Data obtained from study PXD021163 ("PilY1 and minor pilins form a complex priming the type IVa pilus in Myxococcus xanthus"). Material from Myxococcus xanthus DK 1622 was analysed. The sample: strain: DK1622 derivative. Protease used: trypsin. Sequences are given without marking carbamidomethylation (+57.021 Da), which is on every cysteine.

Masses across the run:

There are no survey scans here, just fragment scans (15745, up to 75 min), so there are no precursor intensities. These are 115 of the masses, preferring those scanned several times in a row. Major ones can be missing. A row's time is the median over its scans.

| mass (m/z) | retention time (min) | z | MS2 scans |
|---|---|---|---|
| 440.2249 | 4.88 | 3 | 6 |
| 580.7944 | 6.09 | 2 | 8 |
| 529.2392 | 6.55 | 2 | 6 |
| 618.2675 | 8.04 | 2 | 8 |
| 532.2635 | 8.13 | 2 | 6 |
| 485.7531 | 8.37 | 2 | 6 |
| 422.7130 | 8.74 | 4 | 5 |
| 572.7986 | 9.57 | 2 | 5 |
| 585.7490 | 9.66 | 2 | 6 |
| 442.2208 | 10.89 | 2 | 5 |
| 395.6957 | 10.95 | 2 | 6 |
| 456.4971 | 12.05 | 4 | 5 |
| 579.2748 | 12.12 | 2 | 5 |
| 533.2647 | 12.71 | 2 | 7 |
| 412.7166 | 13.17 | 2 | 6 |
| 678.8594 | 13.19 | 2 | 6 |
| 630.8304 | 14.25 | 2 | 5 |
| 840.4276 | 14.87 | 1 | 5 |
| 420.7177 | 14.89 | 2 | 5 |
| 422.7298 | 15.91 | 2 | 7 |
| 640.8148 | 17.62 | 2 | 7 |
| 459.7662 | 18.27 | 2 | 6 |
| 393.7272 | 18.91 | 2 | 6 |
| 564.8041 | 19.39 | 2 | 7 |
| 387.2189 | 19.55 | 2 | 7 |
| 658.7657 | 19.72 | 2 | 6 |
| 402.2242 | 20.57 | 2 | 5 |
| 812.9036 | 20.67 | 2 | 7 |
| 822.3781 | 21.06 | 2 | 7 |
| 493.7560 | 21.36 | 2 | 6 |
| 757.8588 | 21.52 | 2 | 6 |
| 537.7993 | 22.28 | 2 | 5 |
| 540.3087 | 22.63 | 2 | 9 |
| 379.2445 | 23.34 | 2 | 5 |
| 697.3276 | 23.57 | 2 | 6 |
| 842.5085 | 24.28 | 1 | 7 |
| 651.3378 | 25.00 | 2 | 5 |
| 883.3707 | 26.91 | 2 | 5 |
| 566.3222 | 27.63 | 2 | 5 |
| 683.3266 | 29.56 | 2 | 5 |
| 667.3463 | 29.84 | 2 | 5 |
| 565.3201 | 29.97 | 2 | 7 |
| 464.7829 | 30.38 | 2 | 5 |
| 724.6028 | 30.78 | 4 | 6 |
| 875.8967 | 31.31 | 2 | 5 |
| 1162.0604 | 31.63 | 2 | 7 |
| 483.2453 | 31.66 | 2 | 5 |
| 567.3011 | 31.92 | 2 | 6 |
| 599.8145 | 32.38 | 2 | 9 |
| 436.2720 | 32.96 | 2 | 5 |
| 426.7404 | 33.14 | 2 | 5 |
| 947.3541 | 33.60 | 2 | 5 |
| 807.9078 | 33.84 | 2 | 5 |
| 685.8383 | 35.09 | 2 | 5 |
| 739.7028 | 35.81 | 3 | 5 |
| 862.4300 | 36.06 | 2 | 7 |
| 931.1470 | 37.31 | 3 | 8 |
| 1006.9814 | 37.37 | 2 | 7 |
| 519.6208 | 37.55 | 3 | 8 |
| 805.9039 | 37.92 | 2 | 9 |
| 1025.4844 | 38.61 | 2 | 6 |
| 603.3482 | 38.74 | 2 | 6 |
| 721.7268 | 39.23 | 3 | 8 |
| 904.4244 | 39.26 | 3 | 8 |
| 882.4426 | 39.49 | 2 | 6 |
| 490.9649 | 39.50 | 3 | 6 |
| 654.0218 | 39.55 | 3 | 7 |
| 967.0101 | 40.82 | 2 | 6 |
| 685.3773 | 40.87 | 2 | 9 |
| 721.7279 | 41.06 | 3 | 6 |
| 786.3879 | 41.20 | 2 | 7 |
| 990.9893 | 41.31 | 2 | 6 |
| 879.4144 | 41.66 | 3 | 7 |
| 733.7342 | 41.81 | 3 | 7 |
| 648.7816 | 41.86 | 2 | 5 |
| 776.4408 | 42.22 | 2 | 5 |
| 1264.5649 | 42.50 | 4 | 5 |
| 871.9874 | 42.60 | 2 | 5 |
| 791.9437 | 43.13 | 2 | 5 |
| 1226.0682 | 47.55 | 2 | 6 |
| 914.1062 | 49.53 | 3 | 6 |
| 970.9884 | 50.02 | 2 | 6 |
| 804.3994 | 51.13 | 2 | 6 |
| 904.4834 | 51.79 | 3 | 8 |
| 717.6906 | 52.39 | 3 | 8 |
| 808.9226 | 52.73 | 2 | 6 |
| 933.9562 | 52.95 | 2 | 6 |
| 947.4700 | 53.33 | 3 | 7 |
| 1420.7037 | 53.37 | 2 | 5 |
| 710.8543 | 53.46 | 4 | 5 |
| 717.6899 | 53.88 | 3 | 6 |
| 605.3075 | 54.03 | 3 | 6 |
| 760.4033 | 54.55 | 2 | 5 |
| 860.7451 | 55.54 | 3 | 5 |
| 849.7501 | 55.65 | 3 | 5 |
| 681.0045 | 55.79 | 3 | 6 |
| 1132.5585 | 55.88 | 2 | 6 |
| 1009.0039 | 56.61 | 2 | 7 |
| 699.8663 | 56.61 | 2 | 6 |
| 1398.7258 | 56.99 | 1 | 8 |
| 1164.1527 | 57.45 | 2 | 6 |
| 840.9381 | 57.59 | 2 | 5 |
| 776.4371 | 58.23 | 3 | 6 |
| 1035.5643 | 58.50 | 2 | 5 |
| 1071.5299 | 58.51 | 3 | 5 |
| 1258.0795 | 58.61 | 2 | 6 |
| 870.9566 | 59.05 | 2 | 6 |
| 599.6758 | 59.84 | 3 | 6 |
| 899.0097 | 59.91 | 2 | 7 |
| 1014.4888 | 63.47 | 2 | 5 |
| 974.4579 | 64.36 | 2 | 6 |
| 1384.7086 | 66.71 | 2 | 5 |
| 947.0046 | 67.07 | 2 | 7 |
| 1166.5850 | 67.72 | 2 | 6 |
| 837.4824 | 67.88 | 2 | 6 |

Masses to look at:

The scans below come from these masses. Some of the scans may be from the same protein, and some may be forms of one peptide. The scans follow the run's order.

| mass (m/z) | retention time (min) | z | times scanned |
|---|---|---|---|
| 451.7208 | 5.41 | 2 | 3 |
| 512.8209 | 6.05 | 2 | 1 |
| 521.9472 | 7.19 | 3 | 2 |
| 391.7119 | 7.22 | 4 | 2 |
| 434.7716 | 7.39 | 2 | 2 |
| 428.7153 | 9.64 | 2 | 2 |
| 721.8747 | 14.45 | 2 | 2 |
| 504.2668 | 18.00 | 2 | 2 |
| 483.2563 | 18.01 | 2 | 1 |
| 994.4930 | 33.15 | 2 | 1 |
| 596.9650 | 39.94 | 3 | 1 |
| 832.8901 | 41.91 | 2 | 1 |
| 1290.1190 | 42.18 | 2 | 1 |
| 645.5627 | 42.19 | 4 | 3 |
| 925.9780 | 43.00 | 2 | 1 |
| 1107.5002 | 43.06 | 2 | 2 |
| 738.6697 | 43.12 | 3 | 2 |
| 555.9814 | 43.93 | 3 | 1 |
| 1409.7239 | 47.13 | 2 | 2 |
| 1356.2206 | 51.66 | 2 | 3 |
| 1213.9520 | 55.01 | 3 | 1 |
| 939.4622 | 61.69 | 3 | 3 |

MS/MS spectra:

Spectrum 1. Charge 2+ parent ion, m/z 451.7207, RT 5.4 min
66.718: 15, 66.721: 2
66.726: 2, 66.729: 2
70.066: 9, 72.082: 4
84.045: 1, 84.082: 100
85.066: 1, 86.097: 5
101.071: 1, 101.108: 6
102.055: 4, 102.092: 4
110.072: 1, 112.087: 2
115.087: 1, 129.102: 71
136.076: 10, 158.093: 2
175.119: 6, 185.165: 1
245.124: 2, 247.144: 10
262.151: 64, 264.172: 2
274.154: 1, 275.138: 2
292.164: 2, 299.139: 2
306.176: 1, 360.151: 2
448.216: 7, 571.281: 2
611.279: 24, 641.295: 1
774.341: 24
Explained peaks: 175.119 (y1), 262.151 (y2), 448.216 (y4), 611.279 (y5), 774.341 (y6), 292.164 (b2), 641.295 (b5), 158.093 (y1-NH3), 245.124 (y2-NH3), 360.151 (y3-NH3), 274.154 (b2-H2O), 275.138 (b2-NH3), 101.108 (a1), 264.172 (a2), 84.082 (immonium K-NH3), 112.087 (immonium R-NH3), 136.076 (immonium Y)
Candidate: KYYADSR, confident, 99%
From: TonB-dependent transporter Oar (oar, P38370)

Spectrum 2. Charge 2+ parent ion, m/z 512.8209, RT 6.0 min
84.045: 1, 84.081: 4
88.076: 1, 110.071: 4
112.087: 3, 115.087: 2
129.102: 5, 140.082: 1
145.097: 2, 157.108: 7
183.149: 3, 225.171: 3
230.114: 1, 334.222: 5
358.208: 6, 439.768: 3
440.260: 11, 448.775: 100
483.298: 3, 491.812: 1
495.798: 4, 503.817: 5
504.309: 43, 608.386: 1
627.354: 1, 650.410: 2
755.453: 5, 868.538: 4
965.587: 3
Explained peaks: 358.208 (y4), 755.453 (y8), 868.538 (y9), 334.222 (b6 2+), 439.768 (b9 2+), 129.102 (y1-H2O), 650.410 (b6-NH3), 503.817 (prec-H2O 2+), 504.309 (prec-NH3 2+), 84.081 (immonium K-NH3), 112.087 (immonium R-NH3)
Candidate: RIAVARPGGK, fairly confident, 90%
From: TonB-dependent transporter Oar (oar, P38370)

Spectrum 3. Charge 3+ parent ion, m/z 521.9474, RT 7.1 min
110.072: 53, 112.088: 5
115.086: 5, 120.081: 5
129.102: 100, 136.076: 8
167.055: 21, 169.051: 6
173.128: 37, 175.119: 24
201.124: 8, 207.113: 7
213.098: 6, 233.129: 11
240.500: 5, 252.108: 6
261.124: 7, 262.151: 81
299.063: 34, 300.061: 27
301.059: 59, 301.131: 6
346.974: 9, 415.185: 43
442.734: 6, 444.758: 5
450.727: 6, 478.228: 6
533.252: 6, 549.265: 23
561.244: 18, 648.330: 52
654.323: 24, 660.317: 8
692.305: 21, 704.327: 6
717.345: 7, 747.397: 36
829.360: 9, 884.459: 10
Explained peaks: 175.119 (y1), 262.151 (y2), 478.228 (y4), 549.265 (y5), 648.330 (y6), 747.397 (y7), 884.459 (y8), 442.734 (y8 2+), 654.323 (y11 2+), 129.102 (b2 2+), 233.129 (internal PY-CO), 261.124 (internal PY), 301.131 (internal YH), 561.244 (internal PYYH), 660.317 (internal PYYHV), 110.072 (immonium H), 112.088 (immonium R-NH3), 136.076 (immonium Y)
Candidate: KKPYYHVVATDSR, confident, 99%
From: Small ribosomal subunit protein bS16 (rpsP, Q1D6I5)

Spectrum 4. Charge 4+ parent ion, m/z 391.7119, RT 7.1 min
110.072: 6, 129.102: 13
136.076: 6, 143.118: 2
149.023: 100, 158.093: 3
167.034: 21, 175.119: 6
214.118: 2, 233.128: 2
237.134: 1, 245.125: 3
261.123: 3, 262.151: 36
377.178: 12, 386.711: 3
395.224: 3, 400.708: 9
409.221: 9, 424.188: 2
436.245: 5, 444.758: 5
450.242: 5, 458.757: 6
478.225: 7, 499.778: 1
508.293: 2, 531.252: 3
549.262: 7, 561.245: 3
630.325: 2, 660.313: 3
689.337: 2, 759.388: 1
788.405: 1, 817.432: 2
Same neutral mass as scan 3, in a different charge state and at about the same time. Shared peaks include scan 3's b2 2+, y1, y2, y4 and y5.
Explained peaks: 175.119 (y1), 262.151 (y2), 377.178 (y3), 478.225 (y4), 549.262 (y5), 129.102 (b2 2+), 817.432 (b6), 409.221 (b6 2+), 458.757 (b7 2+), 508.293 (b8 2+), 158.093 (y1-NH3), 245.125 (y2-NH3), 531.252 (y5-H2O), 630.325 (y6-H2O), 400.708 (b6-NH3 2+), 450.242 (b7-NH3 2+), 499.778 (b8-NH3 2+), 233.128 (internal PY-CO), 237.134 (internal HV), 261.123 (internal PY), 424.188 (internal PYY), 561.245 (internal PYYH), 660.313 (internal PYYHV), 759.388 (internal PYYHVV), 110.072 (immonium H), 136.076 (immonium Y)
Candidate: KKPYYHVVATDSR, confident, 99%
From: Small ribosomal subunit protein bS16 (rpsP, Q1D6I5)

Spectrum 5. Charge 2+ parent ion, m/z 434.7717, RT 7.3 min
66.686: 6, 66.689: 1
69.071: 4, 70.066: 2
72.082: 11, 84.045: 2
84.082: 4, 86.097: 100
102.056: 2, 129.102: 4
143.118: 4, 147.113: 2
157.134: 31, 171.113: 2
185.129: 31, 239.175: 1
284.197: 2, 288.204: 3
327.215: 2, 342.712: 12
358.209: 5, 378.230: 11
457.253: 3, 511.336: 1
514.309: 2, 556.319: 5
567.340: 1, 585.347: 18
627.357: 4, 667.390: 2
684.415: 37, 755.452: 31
Explained peaks: 147.113 (y1), 358.209 (y4), 514.309 (y5), 585.347 (y6), 684.415 (y7), 342.712 (y7 2+), 755.452 (y8), 378.230 (y8 2+), 185.129 (b2), 284.197 (b3), 511.336 (b5), 129.102 (y1-H2O), 667.390 (y7-NH3), 157.134 (a2), 143.118 (internal AV-CO), 171.113 (internal AV), 327.215 (internal VAR), 70.066 (immonium P), 72.082 (immonium V), 84.082 (immonium K-NH3), 86.097 (immonium L/I)
Candidate: IAVARPGGK, confident, 99%
From: TonB-dependent transporter Oar (oar, P38370)

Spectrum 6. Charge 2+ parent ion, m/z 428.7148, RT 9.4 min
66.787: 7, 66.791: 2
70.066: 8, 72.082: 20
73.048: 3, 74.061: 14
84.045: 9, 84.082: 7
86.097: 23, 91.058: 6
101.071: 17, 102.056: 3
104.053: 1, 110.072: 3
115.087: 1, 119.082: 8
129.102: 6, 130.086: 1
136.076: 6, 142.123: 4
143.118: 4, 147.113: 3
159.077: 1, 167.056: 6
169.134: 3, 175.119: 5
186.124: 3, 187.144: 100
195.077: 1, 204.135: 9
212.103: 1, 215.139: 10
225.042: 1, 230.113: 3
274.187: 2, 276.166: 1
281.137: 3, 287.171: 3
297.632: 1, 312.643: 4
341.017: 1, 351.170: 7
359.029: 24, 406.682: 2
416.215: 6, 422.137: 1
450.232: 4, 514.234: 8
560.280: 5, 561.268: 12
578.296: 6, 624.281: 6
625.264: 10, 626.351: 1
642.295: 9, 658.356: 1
Explained peaks: 147.113 (y1), 204.135 (y2), 351.170 (y3), 514.234 (y4), 642.295 (y5), 215.139 (b2), 129.102 (y1-H2O), 130.086 (y1-NH3), 186.124 (y2-H2O), 287.171 (y3-CH4SO), 450.232 (y4-CH4SO), 578.296 (y5-CH4SO), 625.264 (y5-NH3), 74.061 (a1), 187.144 (a2), 84.045 (immonium Q-NH3), 84.082 (immonium K-NH3), 86.097 (immonium L/I), 101.071 (immonium Q), 104.053 (immonium M), 136.076 (immonium Y)
Candidate: TIQYM[Oxidation]GK, confident, 99%
From: TonB-dependent transporter Oar (oar, P38370)

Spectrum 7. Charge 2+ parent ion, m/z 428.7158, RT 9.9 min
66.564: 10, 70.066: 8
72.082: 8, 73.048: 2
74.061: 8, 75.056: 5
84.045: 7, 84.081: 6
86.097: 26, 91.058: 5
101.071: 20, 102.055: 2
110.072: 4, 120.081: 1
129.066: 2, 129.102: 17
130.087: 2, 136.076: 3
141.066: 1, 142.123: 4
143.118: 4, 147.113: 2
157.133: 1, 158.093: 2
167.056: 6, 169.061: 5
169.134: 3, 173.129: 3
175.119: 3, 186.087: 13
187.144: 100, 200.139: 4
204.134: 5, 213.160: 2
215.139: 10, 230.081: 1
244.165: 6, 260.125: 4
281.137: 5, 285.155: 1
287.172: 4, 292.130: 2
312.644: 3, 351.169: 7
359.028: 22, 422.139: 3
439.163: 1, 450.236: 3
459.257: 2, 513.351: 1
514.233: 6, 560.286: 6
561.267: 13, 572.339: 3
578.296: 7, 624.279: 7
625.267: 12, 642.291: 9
Same precursor as scan 6 and at about the same time. Recurring here: that scan's b2, y1, y2, y3, y4 and y5.
Explained peaks: 147.113 (y1), 204.134 (y2), 351.169 (y3), 514.233 (y4), 642.291 (y5), 215.139 (b2), 129.102 (y1-H2O), 130.087 (y1-NH3), 287.172 (y3-CH4SO), 450.236 (y4-CH4SO), 578.296 (y5-CH4SO), 625.267 (y5-NH3), 74.061 (a1), 187.144 (a2), 292.130 (internal QY), 439.163 (internal QYM[Oxidation]), 84.045 (immonium Q-NH3), 84.081 (immonium K-NH3), 86.097 (immonium L/I), 101.071 (immonium Q), 136.076 (immonium Y)
Candidate: TIQYM[Oxidation]GK, confident, 99%
From: TonB-dependent transporter Oar (oar, P38370)

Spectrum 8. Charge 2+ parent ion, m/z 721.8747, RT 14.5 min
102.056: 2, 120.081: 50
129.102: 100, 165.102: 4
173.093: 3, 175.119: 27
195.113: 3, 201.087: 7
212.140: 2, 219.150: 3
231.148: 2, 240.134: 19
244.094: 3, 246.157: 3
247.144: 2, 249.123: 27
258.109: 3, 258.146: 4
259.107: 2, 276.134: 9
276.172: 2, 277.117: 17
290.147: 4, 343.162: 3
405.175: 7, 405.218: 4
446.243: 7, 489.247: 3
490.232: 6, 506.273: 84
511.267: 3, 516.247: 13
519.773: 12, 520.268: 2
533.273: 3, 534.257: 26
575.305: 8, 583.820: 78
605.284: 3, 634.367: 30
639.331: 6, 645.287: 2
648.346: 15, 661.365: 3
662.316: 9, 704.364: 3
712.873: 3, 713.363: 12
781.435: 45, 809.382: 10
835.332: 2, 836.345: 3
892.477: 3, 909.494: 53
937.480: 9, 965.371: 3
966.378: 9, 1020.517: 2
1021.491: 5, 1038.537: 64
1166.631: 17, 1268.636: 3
Explained peaks: 175.119 (y1), 246.157 (y2), 506.273 (y4), 634.367 (y5), 781.435 (y6), 909.494 (y7), 1038.537 (y8), 519.773 (y8 2+), 1166.631 (y9), 583.820 (y9 2+), 648.346 (y10 2+), 277.117 (b2), 405.218 (b3), 534.257 (b4), 662.316 (b5), 809.382 (b6), 937.480 (b7), 1268.636 (b10), 489.247 (y4-NH3), 892.477 (y7-NH3), 1020.517 (y8-H2O), 575.305 (y9-NH3 2+), 639.331 (y10-H2O 2+), 259.107 (b2-H2O), 516.247 (b4-H2O), 645.287 (b5-NH3), 249.123 (a2), 712.873 (prec-H2O 2+), 713.363 (prec-NH3 2+), 240.134 (internal EK-H2O), 258.109 (internal EQ), 258.146 (internal EK), 276.134 (internal QF), 276.172 (internal FK), 405.175 (internal EQF), 533.273 (internal KEQF), 102.056 (immonium E), 120.081 (immonium F)
Candidate: FEKEQFKPYAR, confident, 99%
From: TonB-dependent transporter Oar (oar, P38370)

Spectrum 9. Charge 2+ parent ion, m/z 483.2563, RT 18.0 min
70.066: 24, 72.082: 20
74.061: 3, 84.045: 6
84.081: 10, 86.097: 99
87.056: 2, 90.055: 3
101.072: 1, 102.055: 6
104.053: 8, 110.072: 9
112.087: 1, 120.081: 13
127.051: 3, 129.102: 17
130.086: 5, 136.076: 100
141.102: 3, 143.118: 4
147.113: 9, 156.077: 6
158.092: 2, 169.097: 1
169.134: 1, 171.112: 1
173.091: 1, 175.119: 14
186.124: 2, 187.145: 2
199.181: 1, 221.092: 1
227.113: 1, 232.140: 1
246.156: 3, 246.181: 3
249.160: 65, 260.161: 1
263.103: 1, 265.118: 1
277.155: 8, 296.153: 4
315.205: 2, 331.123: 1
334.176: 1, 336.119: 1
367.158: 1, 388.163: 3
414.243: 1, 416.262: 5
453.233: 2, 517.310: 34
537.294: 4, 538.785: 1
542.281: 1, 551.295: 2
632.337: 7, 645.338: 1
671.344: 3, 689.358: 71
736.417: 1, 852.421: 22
Explained peaks: 175.119 (y1), 246.156 (y2), 416.262 (y4), 517.310 (y5), 632.337 (y6), 689.358 (y7), 852.421 (y8), 277.155 (b2), 334.176 (b3), 158.092 (y1-NH3), 671.344 (y7-H2O), 249.160 (a2), 143.118 (internal GI-CO), 171.112 (internal GI), 221.092 (internal YG), 331.123 (internal GDTG), 336.119 (internal YGD), 74.061 (immonium T), 86.097 (immonium L/I), 112.087 (immonium R-NH3), 136.076 (immonium Y)
Candidate: LYGDTGIAR, confident, 99%
From: DUF4440 domain-containing protein (MXAN_3853, Q1D5N8)

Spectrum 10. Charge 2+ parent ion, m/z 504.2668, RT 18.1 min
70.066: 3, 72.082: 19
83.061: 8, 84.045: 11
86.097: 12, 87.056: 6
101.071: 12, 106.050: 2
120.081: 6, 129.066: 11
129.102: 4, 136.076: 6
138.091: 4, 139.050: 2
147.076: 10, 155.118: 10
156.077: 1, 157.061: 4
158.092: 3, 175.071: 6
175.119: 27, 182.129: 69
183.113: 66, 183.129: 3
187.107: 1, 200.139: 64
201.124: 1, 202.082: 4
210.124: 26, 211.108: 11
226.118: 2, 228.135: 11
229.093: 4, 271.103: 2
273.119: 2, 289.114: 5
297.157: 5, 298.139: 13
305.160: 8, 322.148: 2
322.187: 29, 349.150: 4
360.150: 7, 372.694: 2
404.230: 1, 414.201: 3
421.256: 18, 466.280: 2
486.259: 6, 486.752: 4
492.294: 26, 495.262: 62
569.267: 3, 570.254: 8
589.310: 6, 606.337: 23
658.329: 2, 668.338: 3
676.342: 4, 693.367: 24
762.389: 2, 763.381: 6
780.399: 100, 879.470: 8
Explained peaks: 175.119 (y1), 322.187 (y2), 421.256 (y3), 492.294 (y4), 606.337 (y5), 693.367 (y6), 780.399 (y7), 879.470 (y8), 228.135 (b2), 158.092 (y1-NH3), 305.160 (y2-NH3), 404.230 (y3-NH3), 589.310 (y5-NH3), 676.342 (y6-NH3), 762.389 (y7-H2O), 763.381 (y7-NH3), 210.124 (b2-H2O), 211.108 (b2-NH3), 297.157 (b3-H2O), 298.139 (b3-NH3), 569.267 (b6-H2O), 570.254 (b6-NH3), 668.338 (b7-H2O), 101.071 (a1), 200.139 (a2), 495.262 (prec-H2O 2+), 147.076 (internal SS-CO), 157.061 (internal SS-H2O), 175.071 (internal SS), 187.107 (internal VS), 202.082 (internal SN), 271.103 (internal SSN-H2O), 273.119 (internal SNA), 289.114 (internal SSN), 360.150 (internal SSNA), 72.082 (immonium V), 84.045 (immonium Q-NH3), 87.056 (immonium N), 120.081 (immonium F)
Candidate: QVSSNAVFR, confident, 99%
From: Fibronectin type III domain protein (MXAN_2561, Q1D993)

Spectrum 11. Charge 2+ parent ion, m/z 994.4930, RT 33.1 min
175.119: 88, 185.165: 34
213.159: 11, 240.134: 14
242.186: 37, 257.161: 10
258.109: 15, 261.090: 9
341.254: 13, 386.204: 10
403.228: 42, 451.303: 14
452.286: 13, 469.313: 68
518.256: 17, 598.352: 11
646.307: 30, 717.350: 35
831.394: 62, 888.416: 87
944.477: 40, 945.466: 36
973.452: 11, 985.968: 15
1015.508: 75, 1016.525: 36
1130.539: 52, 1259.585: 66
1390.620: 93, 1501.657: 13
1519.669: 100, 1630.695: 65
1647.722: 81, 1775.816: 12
Explained peaks: 175.119 (y1), 403.228 (y3), 518.256 (y4), 646.307 (y5), 717.350 (y6), 831.394 (y7), 944.477 (y8), 1015.508 (y9), 1130.539 (y10), 1259.585 (y11), 1390.620 (y12), 1519.669 (y13), 1647.722 (y14), 1775.816 (y15), 888.416 (y15 2+), 213.159 (b2), 341.254 (b3), 469.313 (b4), 598.352 (b5), 973.452 (b8), 386.204 (y3-NH3), 1501.657 (y13-H2O), 1630.695 (y14-NH3), 451.303 (b4-H2O), 452.286 (b4-NH3), 185.165 (a2), 945.466 (a8), 985.968 (prec-NH3 2+), 242.186 (internal LK), 257.161 (internal KQ), 258.109 (internal QE), 261.090 (internal EM)
Candidate: VLKQEMEDALNAQDIDR, confident, 99%
From: DUF4440 domain-containing protein (MXAN_3853, Q1D5N8)

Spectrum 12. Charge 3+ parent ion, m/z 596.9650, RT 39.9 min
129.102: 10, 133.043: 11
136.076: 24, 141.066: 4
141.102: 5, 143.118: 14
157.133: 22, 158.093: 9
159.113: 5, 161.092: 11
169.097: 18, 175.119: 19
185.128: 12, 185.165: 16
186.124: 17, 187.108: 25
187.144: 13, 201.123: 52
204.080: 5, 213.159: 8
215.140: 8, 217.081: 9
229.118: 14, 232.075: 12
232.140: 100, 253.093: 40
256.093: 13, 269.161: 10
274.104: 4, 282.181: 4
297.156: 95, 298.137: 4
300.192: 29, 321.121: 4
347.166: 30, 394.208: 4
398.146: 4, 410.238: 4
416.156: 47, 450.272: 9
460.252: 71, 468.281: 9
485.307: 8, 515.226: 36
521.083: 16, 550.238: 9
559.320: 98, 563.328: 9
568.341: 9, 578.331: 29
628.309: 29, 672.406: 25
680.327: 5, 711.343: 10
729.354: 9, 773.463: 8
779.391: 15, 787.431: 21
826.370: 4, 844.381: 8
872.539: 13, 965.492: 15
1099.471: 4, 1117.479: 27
Explained peaks: 175.119 (y1), 232.140 (y2), 347.166 (y3), 460.252 (y4), 559.320 (y5), 672.406 (y6), 787.431 (y7), 253.093 (b2), 416.156 (b3), 515.226 (b4), 628.309 (b5), 729.354 (b6), 844.381 (b7), 1117.479 (b10), 158.093 (y1-NH3), 398.146 (b3-H2O), 711.343 (b6-H2O), 826.370 (b7-H2O), 1099.471 (b10-H2O), 550.238 (b10-H2O 2+), 185.165 (internal VL-CO), 187.144 (internal LT-CO), 201.123 (internal DI-CO), 213.159 (internal VL), 215.140 (internal LT), 217.081 (internal TD), 229.118 (internal DI), 256.093 (internal TDG-H2O), 274.104 (internal TDG), 136.076 (immonium Y)
Candidate: DHYVLTDGTDIVIDGR, confident, 99%
From: DUF4440 domain-containing protein (MXAN_3853, Q1D5N8)

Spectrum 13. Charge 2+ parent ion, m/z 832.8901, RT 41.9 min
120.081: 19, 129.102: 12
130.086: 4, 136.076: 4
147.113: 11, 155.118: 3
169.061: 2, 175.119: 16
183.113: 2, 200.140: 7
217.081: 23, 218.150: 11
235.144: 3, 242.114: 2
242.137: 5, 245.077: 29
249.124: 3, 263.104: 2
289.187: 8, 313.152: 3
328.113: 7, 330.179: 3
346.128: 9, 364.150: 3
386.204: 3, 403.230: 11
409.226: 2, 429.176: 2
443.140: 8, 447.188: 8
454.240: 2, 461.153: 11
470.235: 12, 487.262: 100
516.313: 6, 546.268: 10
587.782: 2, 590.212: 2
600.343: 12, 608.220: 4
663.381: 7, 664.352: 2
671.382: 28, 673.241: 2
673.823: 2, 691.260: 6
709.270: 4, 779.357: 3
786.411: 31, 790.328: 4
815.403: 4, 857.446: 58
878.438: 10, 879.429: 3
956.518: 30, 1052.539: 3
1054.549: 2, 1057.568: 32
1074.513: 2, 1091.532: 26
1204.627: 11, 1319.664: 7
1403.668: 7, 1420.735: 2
Explained peaks: 175.119 (y1), 487.262 (y5), 600.343 (y6), 671.382 (y7), 786.411 (y8), 857.446 (y9), 956.518 (y10), 1057.568 (y11), 1204.627 (y12), 1319.664 (y13), 245.077 (b2), 346.128 (b3), 461.153 (b4), 608.220 (b5), 709.270 (b6), 470.235 (y5-NH3), 1403.668 (y14-NH3), 328.113 (b3-H2O), 443.140 (b4-H2O), 590.212 (b5-H2O), 691.260 (b6-H2O), 790.328 (b7-H2O), 217.081 (a2), 242.114 (internal PGS), 249.124 (internal FT), 263.104 (internal DF), 313.152 (internal PGSA), 364.150 (internal TDF), 120.081 (immonium F)
Candidate: DETDFTVADAIPGSAR, confident, 99%
From: TonB-dependent transporter Oar (oar, P38370)

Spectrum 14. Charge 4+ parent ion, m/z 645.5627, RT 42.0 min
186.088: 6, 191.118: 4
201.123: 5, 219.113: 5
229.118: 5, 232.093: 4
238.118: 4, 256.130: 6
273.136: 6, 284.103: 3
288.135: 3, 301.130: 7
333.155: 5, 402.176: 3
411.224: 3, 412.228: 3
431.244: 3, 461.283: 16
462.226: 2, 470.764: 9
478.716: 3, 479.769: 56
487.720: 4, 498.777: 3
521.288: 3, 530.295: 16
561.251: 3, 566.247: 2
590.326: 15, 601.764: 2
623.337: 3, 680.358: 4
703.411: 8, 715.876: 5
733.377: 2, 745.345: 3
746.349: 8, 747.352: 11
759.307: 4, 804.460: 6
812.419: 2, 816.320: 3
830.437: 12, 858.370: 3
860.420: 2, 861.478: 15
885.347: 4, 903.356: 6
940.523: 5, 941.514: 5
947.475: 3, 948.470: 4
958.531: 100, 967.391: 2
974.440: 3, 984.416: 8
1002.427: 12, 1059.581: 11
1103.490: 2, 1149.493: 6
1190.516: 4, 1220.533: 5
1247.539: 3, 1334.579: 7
Explained peaks: 461.283 (y4), 590.326 (y5), 703.411 (y6), 804.460 (y7), 861.478 (y8), 431.244 (y8 2+), 958.531 (y9), 479.769 (y9 2+), 1059.581 (y10), 530.295 (y10 2+), 623.337 (y11 2+), 680.358 (y12 2+), 715.876 (y13 2+), 232.093 (b3), 759.307 (b7), 816.320 (b8), 903.356 (b9), 1002.427 (b10), 1149.493 (b11), 1220.533 (b12), 1334.579 (b13), 940.523 (y9-H2O), 941.514 (y9-NH3), 470.764 (y9-H2O 2+), 521.288 (y10-H2O 2+), 830.437 (y15-NH3 2+), 885.347 (b9-H2O), 984.416 (b10-H2O), 566.247 (b11-H2O 2+), 601.764 (b12-H2O 2+), 860.420 (prec 3+), 186.088 (internal AN), 191.118 (internal FA-CO), 219.113 (internal FA), 238.118 (internal TPG-H2O), 256.130 (internal TPG), 273.136 (internal NW-CO), 288.135 (internal WT), 301.130 (internal NW), 333.155 (internal FAN), 402.176 (internal NWT)
Candidate: SGSNEFHGSVFANWTPGTLEGTRK, confident, 99%
From: TonB-dependent transporter Oar (oar, P38370)

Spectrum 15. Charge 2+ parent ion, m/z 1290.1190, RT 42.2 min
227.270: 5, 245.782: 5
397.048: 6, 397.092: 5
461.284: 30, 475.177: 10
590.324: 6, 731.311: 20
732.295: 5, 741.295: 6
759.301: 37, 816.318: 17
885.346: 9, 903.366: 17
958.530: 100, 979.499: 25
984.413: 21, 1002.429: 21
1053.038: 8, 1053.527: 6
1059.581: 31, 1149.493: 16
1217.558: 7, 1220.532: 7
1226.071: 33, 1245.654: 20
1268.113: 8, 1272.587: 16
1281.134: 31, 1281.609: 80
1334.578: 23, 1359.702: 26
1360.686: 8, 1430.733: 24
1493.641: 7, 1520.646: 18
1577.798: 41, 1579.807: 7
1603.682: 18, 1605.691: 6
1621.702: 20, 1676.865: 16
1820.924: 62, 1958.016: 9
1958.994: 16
Same neutral mass as scan 14, in a different charge state and at about the same time. The peaks in common include that scan's b10, b11, b12, b13, y4, y5, y9 and y10.
Explained peaks: 461.284 (y4), 590.324 (y5), 958.530 (y9), 1059.581 (y10), 1245.654 (y11), 1359.702 (y12), 1430.733 (y13), 1577.798 (y14), 1676.865 (y15), 1820.924 (y17), 1958.016 (y18), 979.499 (y18 2+), 1053.038 (y19 2+), 475.177 (b5), 759.301 (b7), 816.318 (b8), 903.366 (b9), 1002.429 (b10), 1149.493 (b11), 1220.532 (b12), 1334.578 (b13), 1520.646 (b14), 1621.702 (b15), 741.295 (b7-H2O), 885.346 (b9-H2O), 984.413 (b10-H2O), 1603.682 (b15-H2O), 731.311 (a7), 1281.609 (prec-NH3 2+)
Candidate: SGSNEFHGSVFANWTPGTLEGTRK, confident, 99%
From: TonB-dependent transporter Oar (oar, P38370)

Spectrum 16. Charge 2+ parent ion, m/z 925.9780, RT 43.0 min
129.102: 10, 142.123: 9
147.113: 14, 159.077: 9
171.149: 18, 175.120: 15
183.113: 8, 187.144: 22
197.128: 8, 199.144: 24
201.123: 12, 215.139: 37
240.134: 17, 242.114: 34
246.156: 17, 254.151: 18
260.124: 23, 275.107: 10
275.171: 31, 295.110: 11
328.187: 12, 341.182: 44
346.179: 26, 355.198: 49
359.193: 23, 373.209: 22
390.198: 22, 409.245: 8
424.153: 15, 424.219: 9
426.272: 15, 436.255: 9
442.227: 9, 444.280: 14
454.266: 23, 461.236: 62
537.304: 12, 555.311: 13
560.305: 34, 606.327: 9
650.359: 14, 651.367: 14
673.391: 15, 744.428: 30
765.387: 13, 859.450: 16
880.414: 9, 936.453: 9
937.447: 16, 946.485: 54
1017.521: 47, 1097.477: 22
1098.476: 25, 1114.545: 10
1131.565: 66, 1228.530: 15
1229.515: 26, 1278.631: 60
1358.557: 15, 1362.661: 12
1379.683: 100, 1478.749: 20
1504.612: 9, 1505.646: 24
Explained peaks: 147.113 (y1), 275.171 (y3), 390.198 (y4), 461.236 (y5), 560.305 (y6), 673.391 (y7), 744.428 (y8), 859.450 (y9), 946.485 (y10), 1017.521 (y11), 1131.565 (y12), 1278.631 (y13), 1379.683 (y14), 1478.749 (y15), 215.139 (b2), 373.209 (b4), 129.102 (y1-H2O), 201.123 (y2-NH3), 1114.545 (y12-NH3), 1362.661 (y14-NH3), 197.128 (b2-H2O), 254.151 (b3-H2O), 355.198 (b4-H2O), 454.266 (b5-H2O), 555.311 (b6-H2O), 187.144 (a2), 159.077 (internal TG), 242.114 (internal TGT-H2O), 260.124 (internal TGT), 359.193 (internal TGTV)
Candidate: LTGTVTFNASDALVADGAK, confident, 99%
From: Fibronectin type III domain protein (MXAN_2561, Q1D993)

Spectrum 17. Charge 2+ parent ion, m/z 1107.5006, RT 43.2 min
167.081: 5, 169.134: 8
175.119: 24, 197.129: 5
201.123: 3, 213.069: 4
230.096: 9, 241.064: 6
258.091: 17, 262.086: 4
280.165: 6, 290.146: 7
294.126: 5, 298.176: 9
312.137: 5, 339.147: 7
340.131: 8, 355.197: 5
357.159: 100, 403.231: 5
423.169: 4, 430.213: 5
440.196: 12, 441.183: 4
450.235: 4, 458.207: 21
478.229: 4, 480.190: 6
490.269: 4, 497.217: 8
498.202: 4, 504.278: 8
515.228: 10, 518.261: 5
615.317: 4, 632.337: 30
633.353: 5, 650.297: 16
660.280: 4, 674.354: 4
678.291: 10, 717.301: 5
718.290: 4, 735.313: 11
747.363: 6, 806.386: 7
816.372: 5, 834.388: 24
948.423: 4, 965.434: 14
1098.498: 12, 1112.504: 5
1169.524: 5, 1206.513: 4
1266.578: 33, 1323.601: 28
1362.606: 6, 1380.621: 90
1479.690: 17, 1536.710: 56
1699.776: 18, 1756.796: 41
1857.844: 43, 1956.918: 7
Explained peaks: 175.119 (y1), 290.146 (y2), 403.231 (y3), 504.278 (y4), 632.337 (y5), 747.363 (y6), 965.434 (y8), 1112.504 (y9), 1169.524 (y10), 1266.578 (y11), 1323.601 (y12), 1479.690 (y14), 1536.710 (y15), 1699.776 (y16), 1756.796 (y17), 1857.844 (y18), 1956.918 (y19), 258.091 (b2), 357.159 (b3), 458.207 (b4), 515.228 (b5), 678.291 (b6), 735.313 (b7), 834.388 (b8), 948.423 (b10), 339.147 (b3-H2O), 440.196 (b4-H2O), 497.217 (b5-H2O), 660.280 (b6-H2O), 717.301 (b7-H2O), 816.372 (b8-H2O), 1362.606 (b14-H2O), 230.096 (a2), 430.213 (a4), 650.297 (a6), 806.386 (a8), 1098.498 (prec-H2O 2+), 169.134 (internal PV-CO), 197.129 (internal PV), 201.123 (internal VT), 280.165 (internal PVT-H2O), 298.176 (internal PVT), 355.197 (internal PVTG), 423.169 (internal GFMS), 518.261 (internal PVTGY)
Candidate: CPVTGYGVGGPGFMSDQTLDR, confident, 99%
From: a variant or close relative of TonB-dependent transporter Oar (oar, P38370)

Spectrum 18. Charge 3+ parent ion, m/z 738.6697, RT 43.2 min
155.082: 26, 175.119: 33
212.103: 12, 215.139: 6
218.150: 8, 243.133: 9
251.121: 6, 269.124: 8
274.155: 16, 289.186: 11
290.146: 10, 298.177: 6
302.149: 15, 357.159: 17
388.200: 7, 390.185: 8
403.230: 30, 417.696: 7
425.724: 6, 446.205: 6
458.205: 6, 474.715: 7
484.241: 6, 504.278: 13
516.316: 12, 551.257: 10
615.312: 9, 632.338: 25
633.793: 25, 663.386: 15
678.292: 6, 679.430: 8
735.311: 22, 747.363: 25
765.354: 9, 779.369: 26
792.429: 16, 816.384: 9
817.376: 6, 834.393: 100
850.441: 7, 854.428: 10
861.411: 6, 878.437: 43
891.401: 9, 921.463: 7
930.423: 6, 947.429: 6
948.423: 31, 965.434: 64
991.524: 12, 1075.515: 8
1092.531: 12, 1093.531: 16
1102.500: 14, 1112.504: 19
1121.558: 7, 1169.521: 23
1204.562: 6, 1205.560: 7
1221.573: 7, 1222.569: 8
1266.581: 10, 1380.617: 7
Same neutral mass as scan 17, at another charge and at about the same time. The peaks in common include scan 17's y3, y4, y5, y6, y8, y9, y10 and y11.
Explained peaks: 175.119 (y1), 290.146 (y2), 403.230 (y3), 504.278 (y4), 632.338 (y5), 747.363 (y6), 417.696 (y7 2+), 965.434 (y8), 1112.504 (y9), 1169.521 (y10), 1266.581 (y11), 633.793 (y11 2+), 357.159 (b3), 458.205 (b4), 678.292 (b6), 735.311 (b7), 891.401 (b9), 948.423 (b10), 1102.500 (b12), 1380.617 (b14), 615.312 (y5-NH3), 817.376 (y7-NH3), 947.429 (y8-H2O), 930.423 (b10-H2O), 155.082 (internal GP), 212.103 (internal GGP), 215.139 (internal TL), 269.124 (internal GGPG), 298.177 (internal PVT), 302.149 (internal PGF)
Candidate: CPVTGYGVGGPGFMSDQTLDR, confident, 99%
From: a variant or close relative of TonB-dependent transporter Oar (oar, P38370)

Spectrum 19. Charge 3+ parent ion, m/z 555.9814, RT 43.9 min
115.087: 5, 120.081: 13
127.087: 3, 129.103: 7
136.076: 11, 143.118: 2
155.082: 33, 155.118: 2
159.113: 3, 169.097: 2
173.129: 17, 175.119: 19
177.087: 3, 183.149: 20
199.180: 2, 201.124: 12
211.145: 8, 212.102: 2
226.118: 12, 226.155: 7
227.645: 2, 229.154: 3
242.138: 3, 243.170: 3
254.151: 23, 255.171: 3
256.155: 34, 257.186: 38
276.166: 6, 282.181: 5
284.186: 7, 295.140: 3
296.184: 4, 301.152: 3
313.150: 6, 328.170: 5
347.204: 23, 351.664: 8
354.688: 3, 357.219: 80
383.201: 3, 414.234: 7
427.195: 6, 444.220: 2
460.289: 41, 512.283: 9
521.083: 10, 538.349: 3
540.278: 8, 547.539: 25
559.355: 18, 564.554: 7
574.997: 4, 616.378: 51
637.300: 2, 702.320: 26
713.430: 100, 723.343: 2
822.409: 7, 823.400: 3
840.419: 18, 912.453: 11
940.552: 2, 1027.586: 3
Explained peaks: 175.119 (y1), 276.166 (y2), 347.204 (y3), 460.289 (y4), 559.355 (y5), 616.378 (y6), 713.430 (y7), 357.219 (y7 2+), 940.552 (y10), 1027.586 (y11), 201.124 (b2), 414.234 (b4), 840.419 (b9), 282.181 (b3-H2O), 822.409 (b9-H2O), 823.400 (b9-NH3), 173.129 (a2), 127.087 (internal PG-CO), 155.082 (internal PG), 183.149 (internal LP-CO), 211.145 (internal LP), 212.102 (internal NP), 226.118 (internal PQ), 254.151 (internal PGV), 295.140 (internal PQS-H2O), 301.152 (internal SVN), 313.150 (internal PQS), 427.195 (internal NPQS), 540.278 (internal PQSGGL)
Candidate: LSVNPQSGGLPGVLATR, confident, 99%
From: TonB-dependent transporter Oar (oar, P38370)

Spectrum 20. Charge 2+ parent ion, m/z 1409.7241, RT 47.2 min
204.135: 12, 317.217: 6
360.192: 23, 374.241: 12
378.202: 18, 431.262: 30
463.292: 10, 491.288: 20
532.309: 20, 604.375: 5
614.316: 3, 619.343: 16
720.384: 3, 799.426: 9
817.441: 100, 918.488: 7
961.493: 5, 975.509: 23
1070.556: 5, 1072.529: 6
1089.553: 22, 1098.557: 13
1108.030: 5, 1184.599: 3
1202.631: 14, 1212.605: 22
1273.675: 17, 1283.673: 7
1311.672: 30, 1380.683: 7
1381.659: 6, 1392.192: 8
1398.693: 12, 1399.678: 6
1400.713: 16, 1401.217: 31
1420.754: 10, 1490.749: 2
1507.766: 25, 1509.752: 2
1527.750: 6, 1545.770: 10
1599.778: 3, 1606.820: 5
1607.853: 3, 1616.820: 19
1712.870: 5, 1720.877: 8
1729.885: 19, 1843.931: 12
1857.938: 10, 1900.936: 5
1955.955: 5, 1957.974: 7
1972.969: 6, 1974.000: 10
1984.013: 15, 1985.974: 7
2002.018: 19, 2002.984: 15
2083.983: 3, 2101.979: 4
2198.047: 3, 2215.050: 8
Explained peaks: 204.135 (y2), 317.217 (y3), 374.241 (y4), 431.262 (y5), 532.309 (y6), 619.343 (y7), 720.384 (y8), 817.441 (y9), 918.488 (y10), 975.509 (y11), 1089.553 (y12), 1202.631 (y13), 1273.675 (y14), 1420.754 (y15), 1507.766 (y16), 1606.820 (y17), 1720.877 (y18), 1857.938 (y19), 1972.969 (y20), 2215.050 (y22), 1108.030 (y22 2+), 378.202 (b3), 491.288 (b4), 604.375 (b5), 961.493 (b8), 1098.557 (b9), 1212.605 (b10), 1311.672 (b11), 1398.693 (b12), 1545.770 (b13), 1616.820 (b14), 1729.885 (b15), 1843.931 (b16), 1900.936 (b17), 2002.018 (b18), 799.426 (y9-H2O), 1072.529 (y12-NH3), 1490.749 (y16-NH3), 1955.955 (y20-NH3), 2083.983 (y21-NH3), 2198.047 (y22-NH3), 360.192 (b3-H2O), 1380.683 (b12-H2O), 1381.659 (b12-NH3), 1527.750 (b13-H2O), 1599.778 (b14-NH3), 1712.870 (b15-NH3), 1984.013 (b18-H2O), 463.292 (a4), 1070.556 (a9), 1184.599 (a10), 1283.673 (a11), 1974.000 (a18), 1400.713 (prec-H2O 2+), 1401.217 (prec-NH3 2+)
Candidate: LTYLINQDHNVSFALNGTPTSTGGLGK, confident, 99%
From: TonB-dependent transporter Oar (oar, P38370)

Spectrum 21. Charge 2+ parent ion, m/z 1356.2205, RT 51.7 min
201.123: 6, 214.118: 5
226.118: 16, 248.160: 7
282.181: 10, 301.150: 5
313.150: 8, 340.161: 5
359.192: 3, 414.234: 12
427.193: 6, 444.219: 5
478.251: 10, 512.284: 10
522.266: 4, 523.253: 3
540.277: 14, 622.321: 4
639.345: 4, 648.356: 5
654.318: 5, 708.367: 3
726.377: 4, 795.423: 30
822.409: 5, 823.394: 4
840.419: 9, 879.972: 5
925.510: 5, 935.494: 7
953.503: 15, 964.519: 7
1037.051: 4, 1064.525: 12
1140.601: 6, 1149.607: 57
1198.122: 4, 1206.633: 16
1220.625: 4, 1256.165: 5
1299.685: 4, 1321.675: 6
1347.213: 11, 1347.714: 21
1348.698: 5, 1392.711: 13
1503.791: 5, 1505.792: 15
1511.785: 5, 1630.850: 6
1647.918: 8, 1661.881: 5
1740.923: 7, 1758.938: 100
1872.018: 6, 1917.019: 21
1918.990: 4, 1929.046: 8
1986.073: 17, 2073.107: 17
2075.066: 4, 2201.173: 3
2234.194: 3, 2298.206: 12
Against scan 19, the neutral mass is about 1045.50 Da heavier. The peaks in common include that scan's b2, b4 and b9. Shifted by that mass: scan 19's y1 to 1220.625 (y11 here), y2 to 1321.675 (y12 here), y3 to 1392.711 (y13 here), y4 to 1505.792 (y14 here), y6 to 1661.881 (y16 here).
Explained peaks: 248.160 (y2), 478.251 (y4), 648.356 (y6), 795.423 (y7), 1064.525 (y10), 1220.625 (y11), 1321.675 (y12), 1392.711 (y13), 1505.792 (y14), 1661.881 (y16), 1758.938 (y17), 879.972 (y17 2+), 1872.018 (y18), 1929.046 (y19), 1986.073 (y20), 2073.107 (y21), 1037.051 (y21 2+), 2201.173 (y22), 2298.206 (y23), 1149.607 (y23 2+), 1256.165 (y25 2+), 1299.685 (y26 2+), 201.123 (b2), 414.234 (b4), 639.345 (b6), 726.377 (b7), 840.419 (b9), 953.503 (b10), 1647.918 (b17), 1917.019 (b20), 2234.194 (b23), 359.192 (y3-H2O), 1740.923 (y17-H2O), 1140.601 (y23-H2O 2+), 1198.122 (y24-NH3 2+), 282.181 (b3-H2O), 622.321 (b6-NH3), 708.367 (b7-H2O), 822.409 (b9-H2O), 823.394 (b9-NH3), 935.494 (b10-H2O), 925.510 (a10), 1347.213 (prec-H2O 2+), 1347.714 (prec-NH3 2+), 214.118 (internal VN), 226.118 (internal PQ), 301.150 (internal SVN), 313.150 (internal PQS), 340.161 (internal NPQ), 427.193 (internal NPQS), 540.277 (internal PQSGGL)
Candidate: LSVNPQSGGLPGVLATRPGDFGLTETK, confident, 99%
From: TonB-dependent transporter Oar (oar, P38370)

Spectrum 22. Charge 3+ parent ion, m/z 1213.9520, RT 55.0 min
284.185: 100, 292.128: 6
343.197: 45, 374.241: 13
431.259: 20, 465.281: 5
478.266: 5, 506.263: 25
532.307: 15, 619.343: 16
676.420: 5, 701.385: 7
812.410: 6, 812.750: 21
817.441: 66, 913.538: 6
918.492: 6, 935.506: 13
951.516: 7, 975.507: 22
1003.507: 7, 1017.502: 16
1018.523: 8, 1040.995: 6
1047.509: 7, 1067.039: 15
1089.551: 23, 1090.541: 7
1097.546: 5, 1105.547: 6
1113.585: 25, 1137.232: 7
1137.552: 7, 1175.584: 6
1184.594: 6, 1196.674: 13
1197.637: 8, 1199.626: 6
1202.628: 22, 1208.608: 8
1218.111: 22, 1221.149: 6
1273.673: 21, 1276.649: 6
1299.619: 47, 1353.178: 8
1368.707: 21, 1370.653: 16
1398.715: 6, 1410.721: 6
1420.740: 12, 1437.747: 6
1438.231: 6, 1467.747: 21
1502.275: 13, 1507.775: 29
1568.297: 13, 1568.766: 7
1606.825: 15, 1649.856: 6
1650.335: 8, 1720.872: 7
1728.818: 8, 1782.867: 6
Compared with scan 20, the neutral mass is about 821.40 Da heavier. The peaks in common include scan 20's y11, y12, y13, y14, y15, y16, y17 and y18. Moved by the same mass: scan 20's b3 to 1199.626 (b10 here).
Explained peaks: 374.241 (y4), 431.259 (y5), 532.307 (y6), 619.343 (y7), 817.441 (y9), 918.492 (y10), 975.507 (y11), 1089.551 (y12), 1202.628 (y13), 1273.673 (y14), 1420.740 (y15), 1507.775 (y16), 1606.825 (y17), 1720.872 (y18), 1353.178 (y26 2+), 1502.275 (y29 2+), 343.197 (b3), 506.263 (b4), 935.506 (b8), 1199.626 (b10), 1017.502 (b17 2+), 1067.039 (b18 2+), 1018.523 (b9-H2O), 1649.856 (b14-H2O), 1175.584 (b20-NH3 2+), 478.266 (a4), 292.128 (internal QY)
Candidate: TIQYMGKLTYLINQDHNVSFALNGTPTSTGGLGK, confident, 99%
From: TonB-dependent transporter Oar (oar, P38370)

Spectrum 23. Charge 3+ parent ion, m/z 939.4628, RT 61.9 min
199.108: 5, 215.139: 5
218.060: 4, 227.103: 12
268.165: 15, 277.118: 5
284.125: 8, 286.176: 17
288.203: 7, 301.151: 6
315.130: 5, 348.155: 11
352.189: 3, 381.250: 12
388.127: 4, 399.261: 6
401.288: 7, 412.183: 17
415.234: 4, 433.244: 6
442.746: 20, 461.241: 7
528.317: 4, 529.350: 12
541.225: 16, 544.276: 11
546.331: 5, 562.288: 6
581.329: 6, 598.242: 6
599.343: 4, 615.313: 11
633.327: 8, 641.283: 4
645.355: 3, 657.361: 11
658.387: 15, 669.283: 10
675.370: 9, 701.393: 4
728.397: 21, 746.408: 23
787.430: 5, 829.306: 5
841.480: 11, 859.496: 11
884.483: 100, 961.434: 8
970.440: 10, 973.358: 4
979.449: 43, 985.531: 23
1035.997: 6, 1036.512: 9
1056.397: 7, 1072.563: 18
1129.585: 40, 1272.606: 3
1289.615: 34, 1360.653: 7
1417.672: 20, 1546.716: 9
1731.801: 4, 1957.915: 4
Explained peaks: 288.203 (y2), 401.288 (y3), 529.350 (y4), 658.387 (y5), 787.430 (y6), 884.483 (y7), 442.746 (y7 2+), 985.531 (y8), 1072.563 (y9), 1129.585 (y10), 1289.615 (y11), 1360.653 (y12), 1417.672 (y13), 1546.716 (y14), 1731.801 (y16), 979.449 (y18 2+), 1035.997 (y19 2+), 286.176 (b3), 399.261 (b4), 546.331 (b5), 675.370 (b6), 746.408 (b7), 859.496 (b8), 970.440 (y18-H2O 2+), 268.165 (b3-H2O), 381.250 (b4-H2O), 528.317 (b5-H2O), 657.361 (b6-H2O), 728.397 (b7-H2O), 841.480 (b8-H2O), 199.108 (internal TP), 215.139 (internal LT), 218.060 (internal CG), 227.103 (internal PE), 277.118 (internal FE), 284.125 (internal PEG), 315.130 (internal EGQ), 348.155 (internal FEA), 412.183 (internal PEGQ), 461.241 (internal LFEA), 541.225 (internal PEGQE)
Candidate: ALTLFEALPEGQEGACGSTPEEQLLR, confident, 99%
From: a variant or close relative of TonB-dependent transporter Oar (oar, P38370)

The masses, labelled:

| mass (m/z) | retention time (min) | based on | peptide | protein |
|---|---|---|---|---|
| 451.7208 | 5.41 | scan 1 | KYYADSR | oar |
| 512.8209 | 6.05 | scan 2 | RIAVARPGGK | oar |
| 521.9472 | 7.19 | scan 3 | KKPYYHVVATDSR | rpsP |
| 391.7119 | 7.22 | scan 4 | KKPYYHVVATDSR | rpsP |
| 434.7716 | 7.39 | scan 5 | IAVARPGGK | oar |
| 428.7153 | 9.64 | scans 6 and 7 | TIQYM[Oxidation]GK | oar |
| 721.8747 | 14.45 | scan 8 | FEKEQFKPYAR | oar |
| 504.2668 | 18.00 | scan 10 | QVSSNAVFR | Fibronectin type III domain protein (Q1D993) |
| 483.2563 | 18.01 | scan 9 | LYGDTGIAR | DUF4440 domain-containing protein (Q1D5N8) |
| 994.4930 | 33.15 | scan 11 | VLKQEMEDALNAQDIDR | DUF4440 domain-containing protein (Q1D5N8) |
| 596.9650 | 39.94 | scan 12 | DHYVLTDGTDIVIDGR | DUF4440 domain-containing protein (Q1D5N8) |
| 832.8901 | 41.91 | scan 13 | DETDFTVADAIPGSAR | oar |
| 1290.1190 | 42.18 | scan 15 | SGSNEFHGSVFANWTPGTLEGTRK | oar |
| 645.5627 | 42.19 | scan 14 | SGSNEFHGSVFANWTPGTLEGTRK | oar |
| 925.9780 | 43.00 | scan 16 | LTGTVTFNASDALVADGAK | Fibronectin type III domain protein (Q1D993) |
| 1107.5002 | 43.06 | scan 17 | CPVTGYGVGGPGFMSDQTLDR | a variant or close relative of oar |
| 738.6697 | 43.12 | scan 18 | CPVTGYGVGGPGFMSDQTLDR | a variant or close relative of oar |
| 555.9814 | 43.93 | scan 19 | LSVNPQSGGLPGVLATR | oar |
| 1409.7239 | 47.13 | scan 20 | LTYLINQDHNVSFALNGTPTSTGGLGK | oar |
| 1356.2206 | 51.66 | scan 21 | LSVNPQSGGLPGVLATRPGDFGLTETK | oar |
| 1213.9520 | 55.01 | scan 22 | TIQYMGKLTYLINQDHNVSFALNGTPTSTGGLGK | oar |
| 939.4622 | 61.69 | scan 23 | ALTLFEALPEGQEGACGSTPEEQLLR | a variant or close relative of oar |

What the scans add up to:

- Scans 1, 2, 5, 6, 7, 8, 13, 14, 15, 17, 18, 19, 20, 21, 22 and 23: 13 peptides of TonB-dependent transporter Oar (oar, P38370) or of its close relatives.
- Scans 9, 11 and 12: 3 peptides of DUF4440 domain-containing protein (MXAN_3853, Q1D5N8). These scans cover residues 38-54, 109-117 and 122-137 of its 207 residues.
- Scans 10 and 16: 2 peptides of Fibronectin type III domain protein (MXAN_2561, Q1D993). These scans cover residues 110-128 and 228-236 of its 319 residues.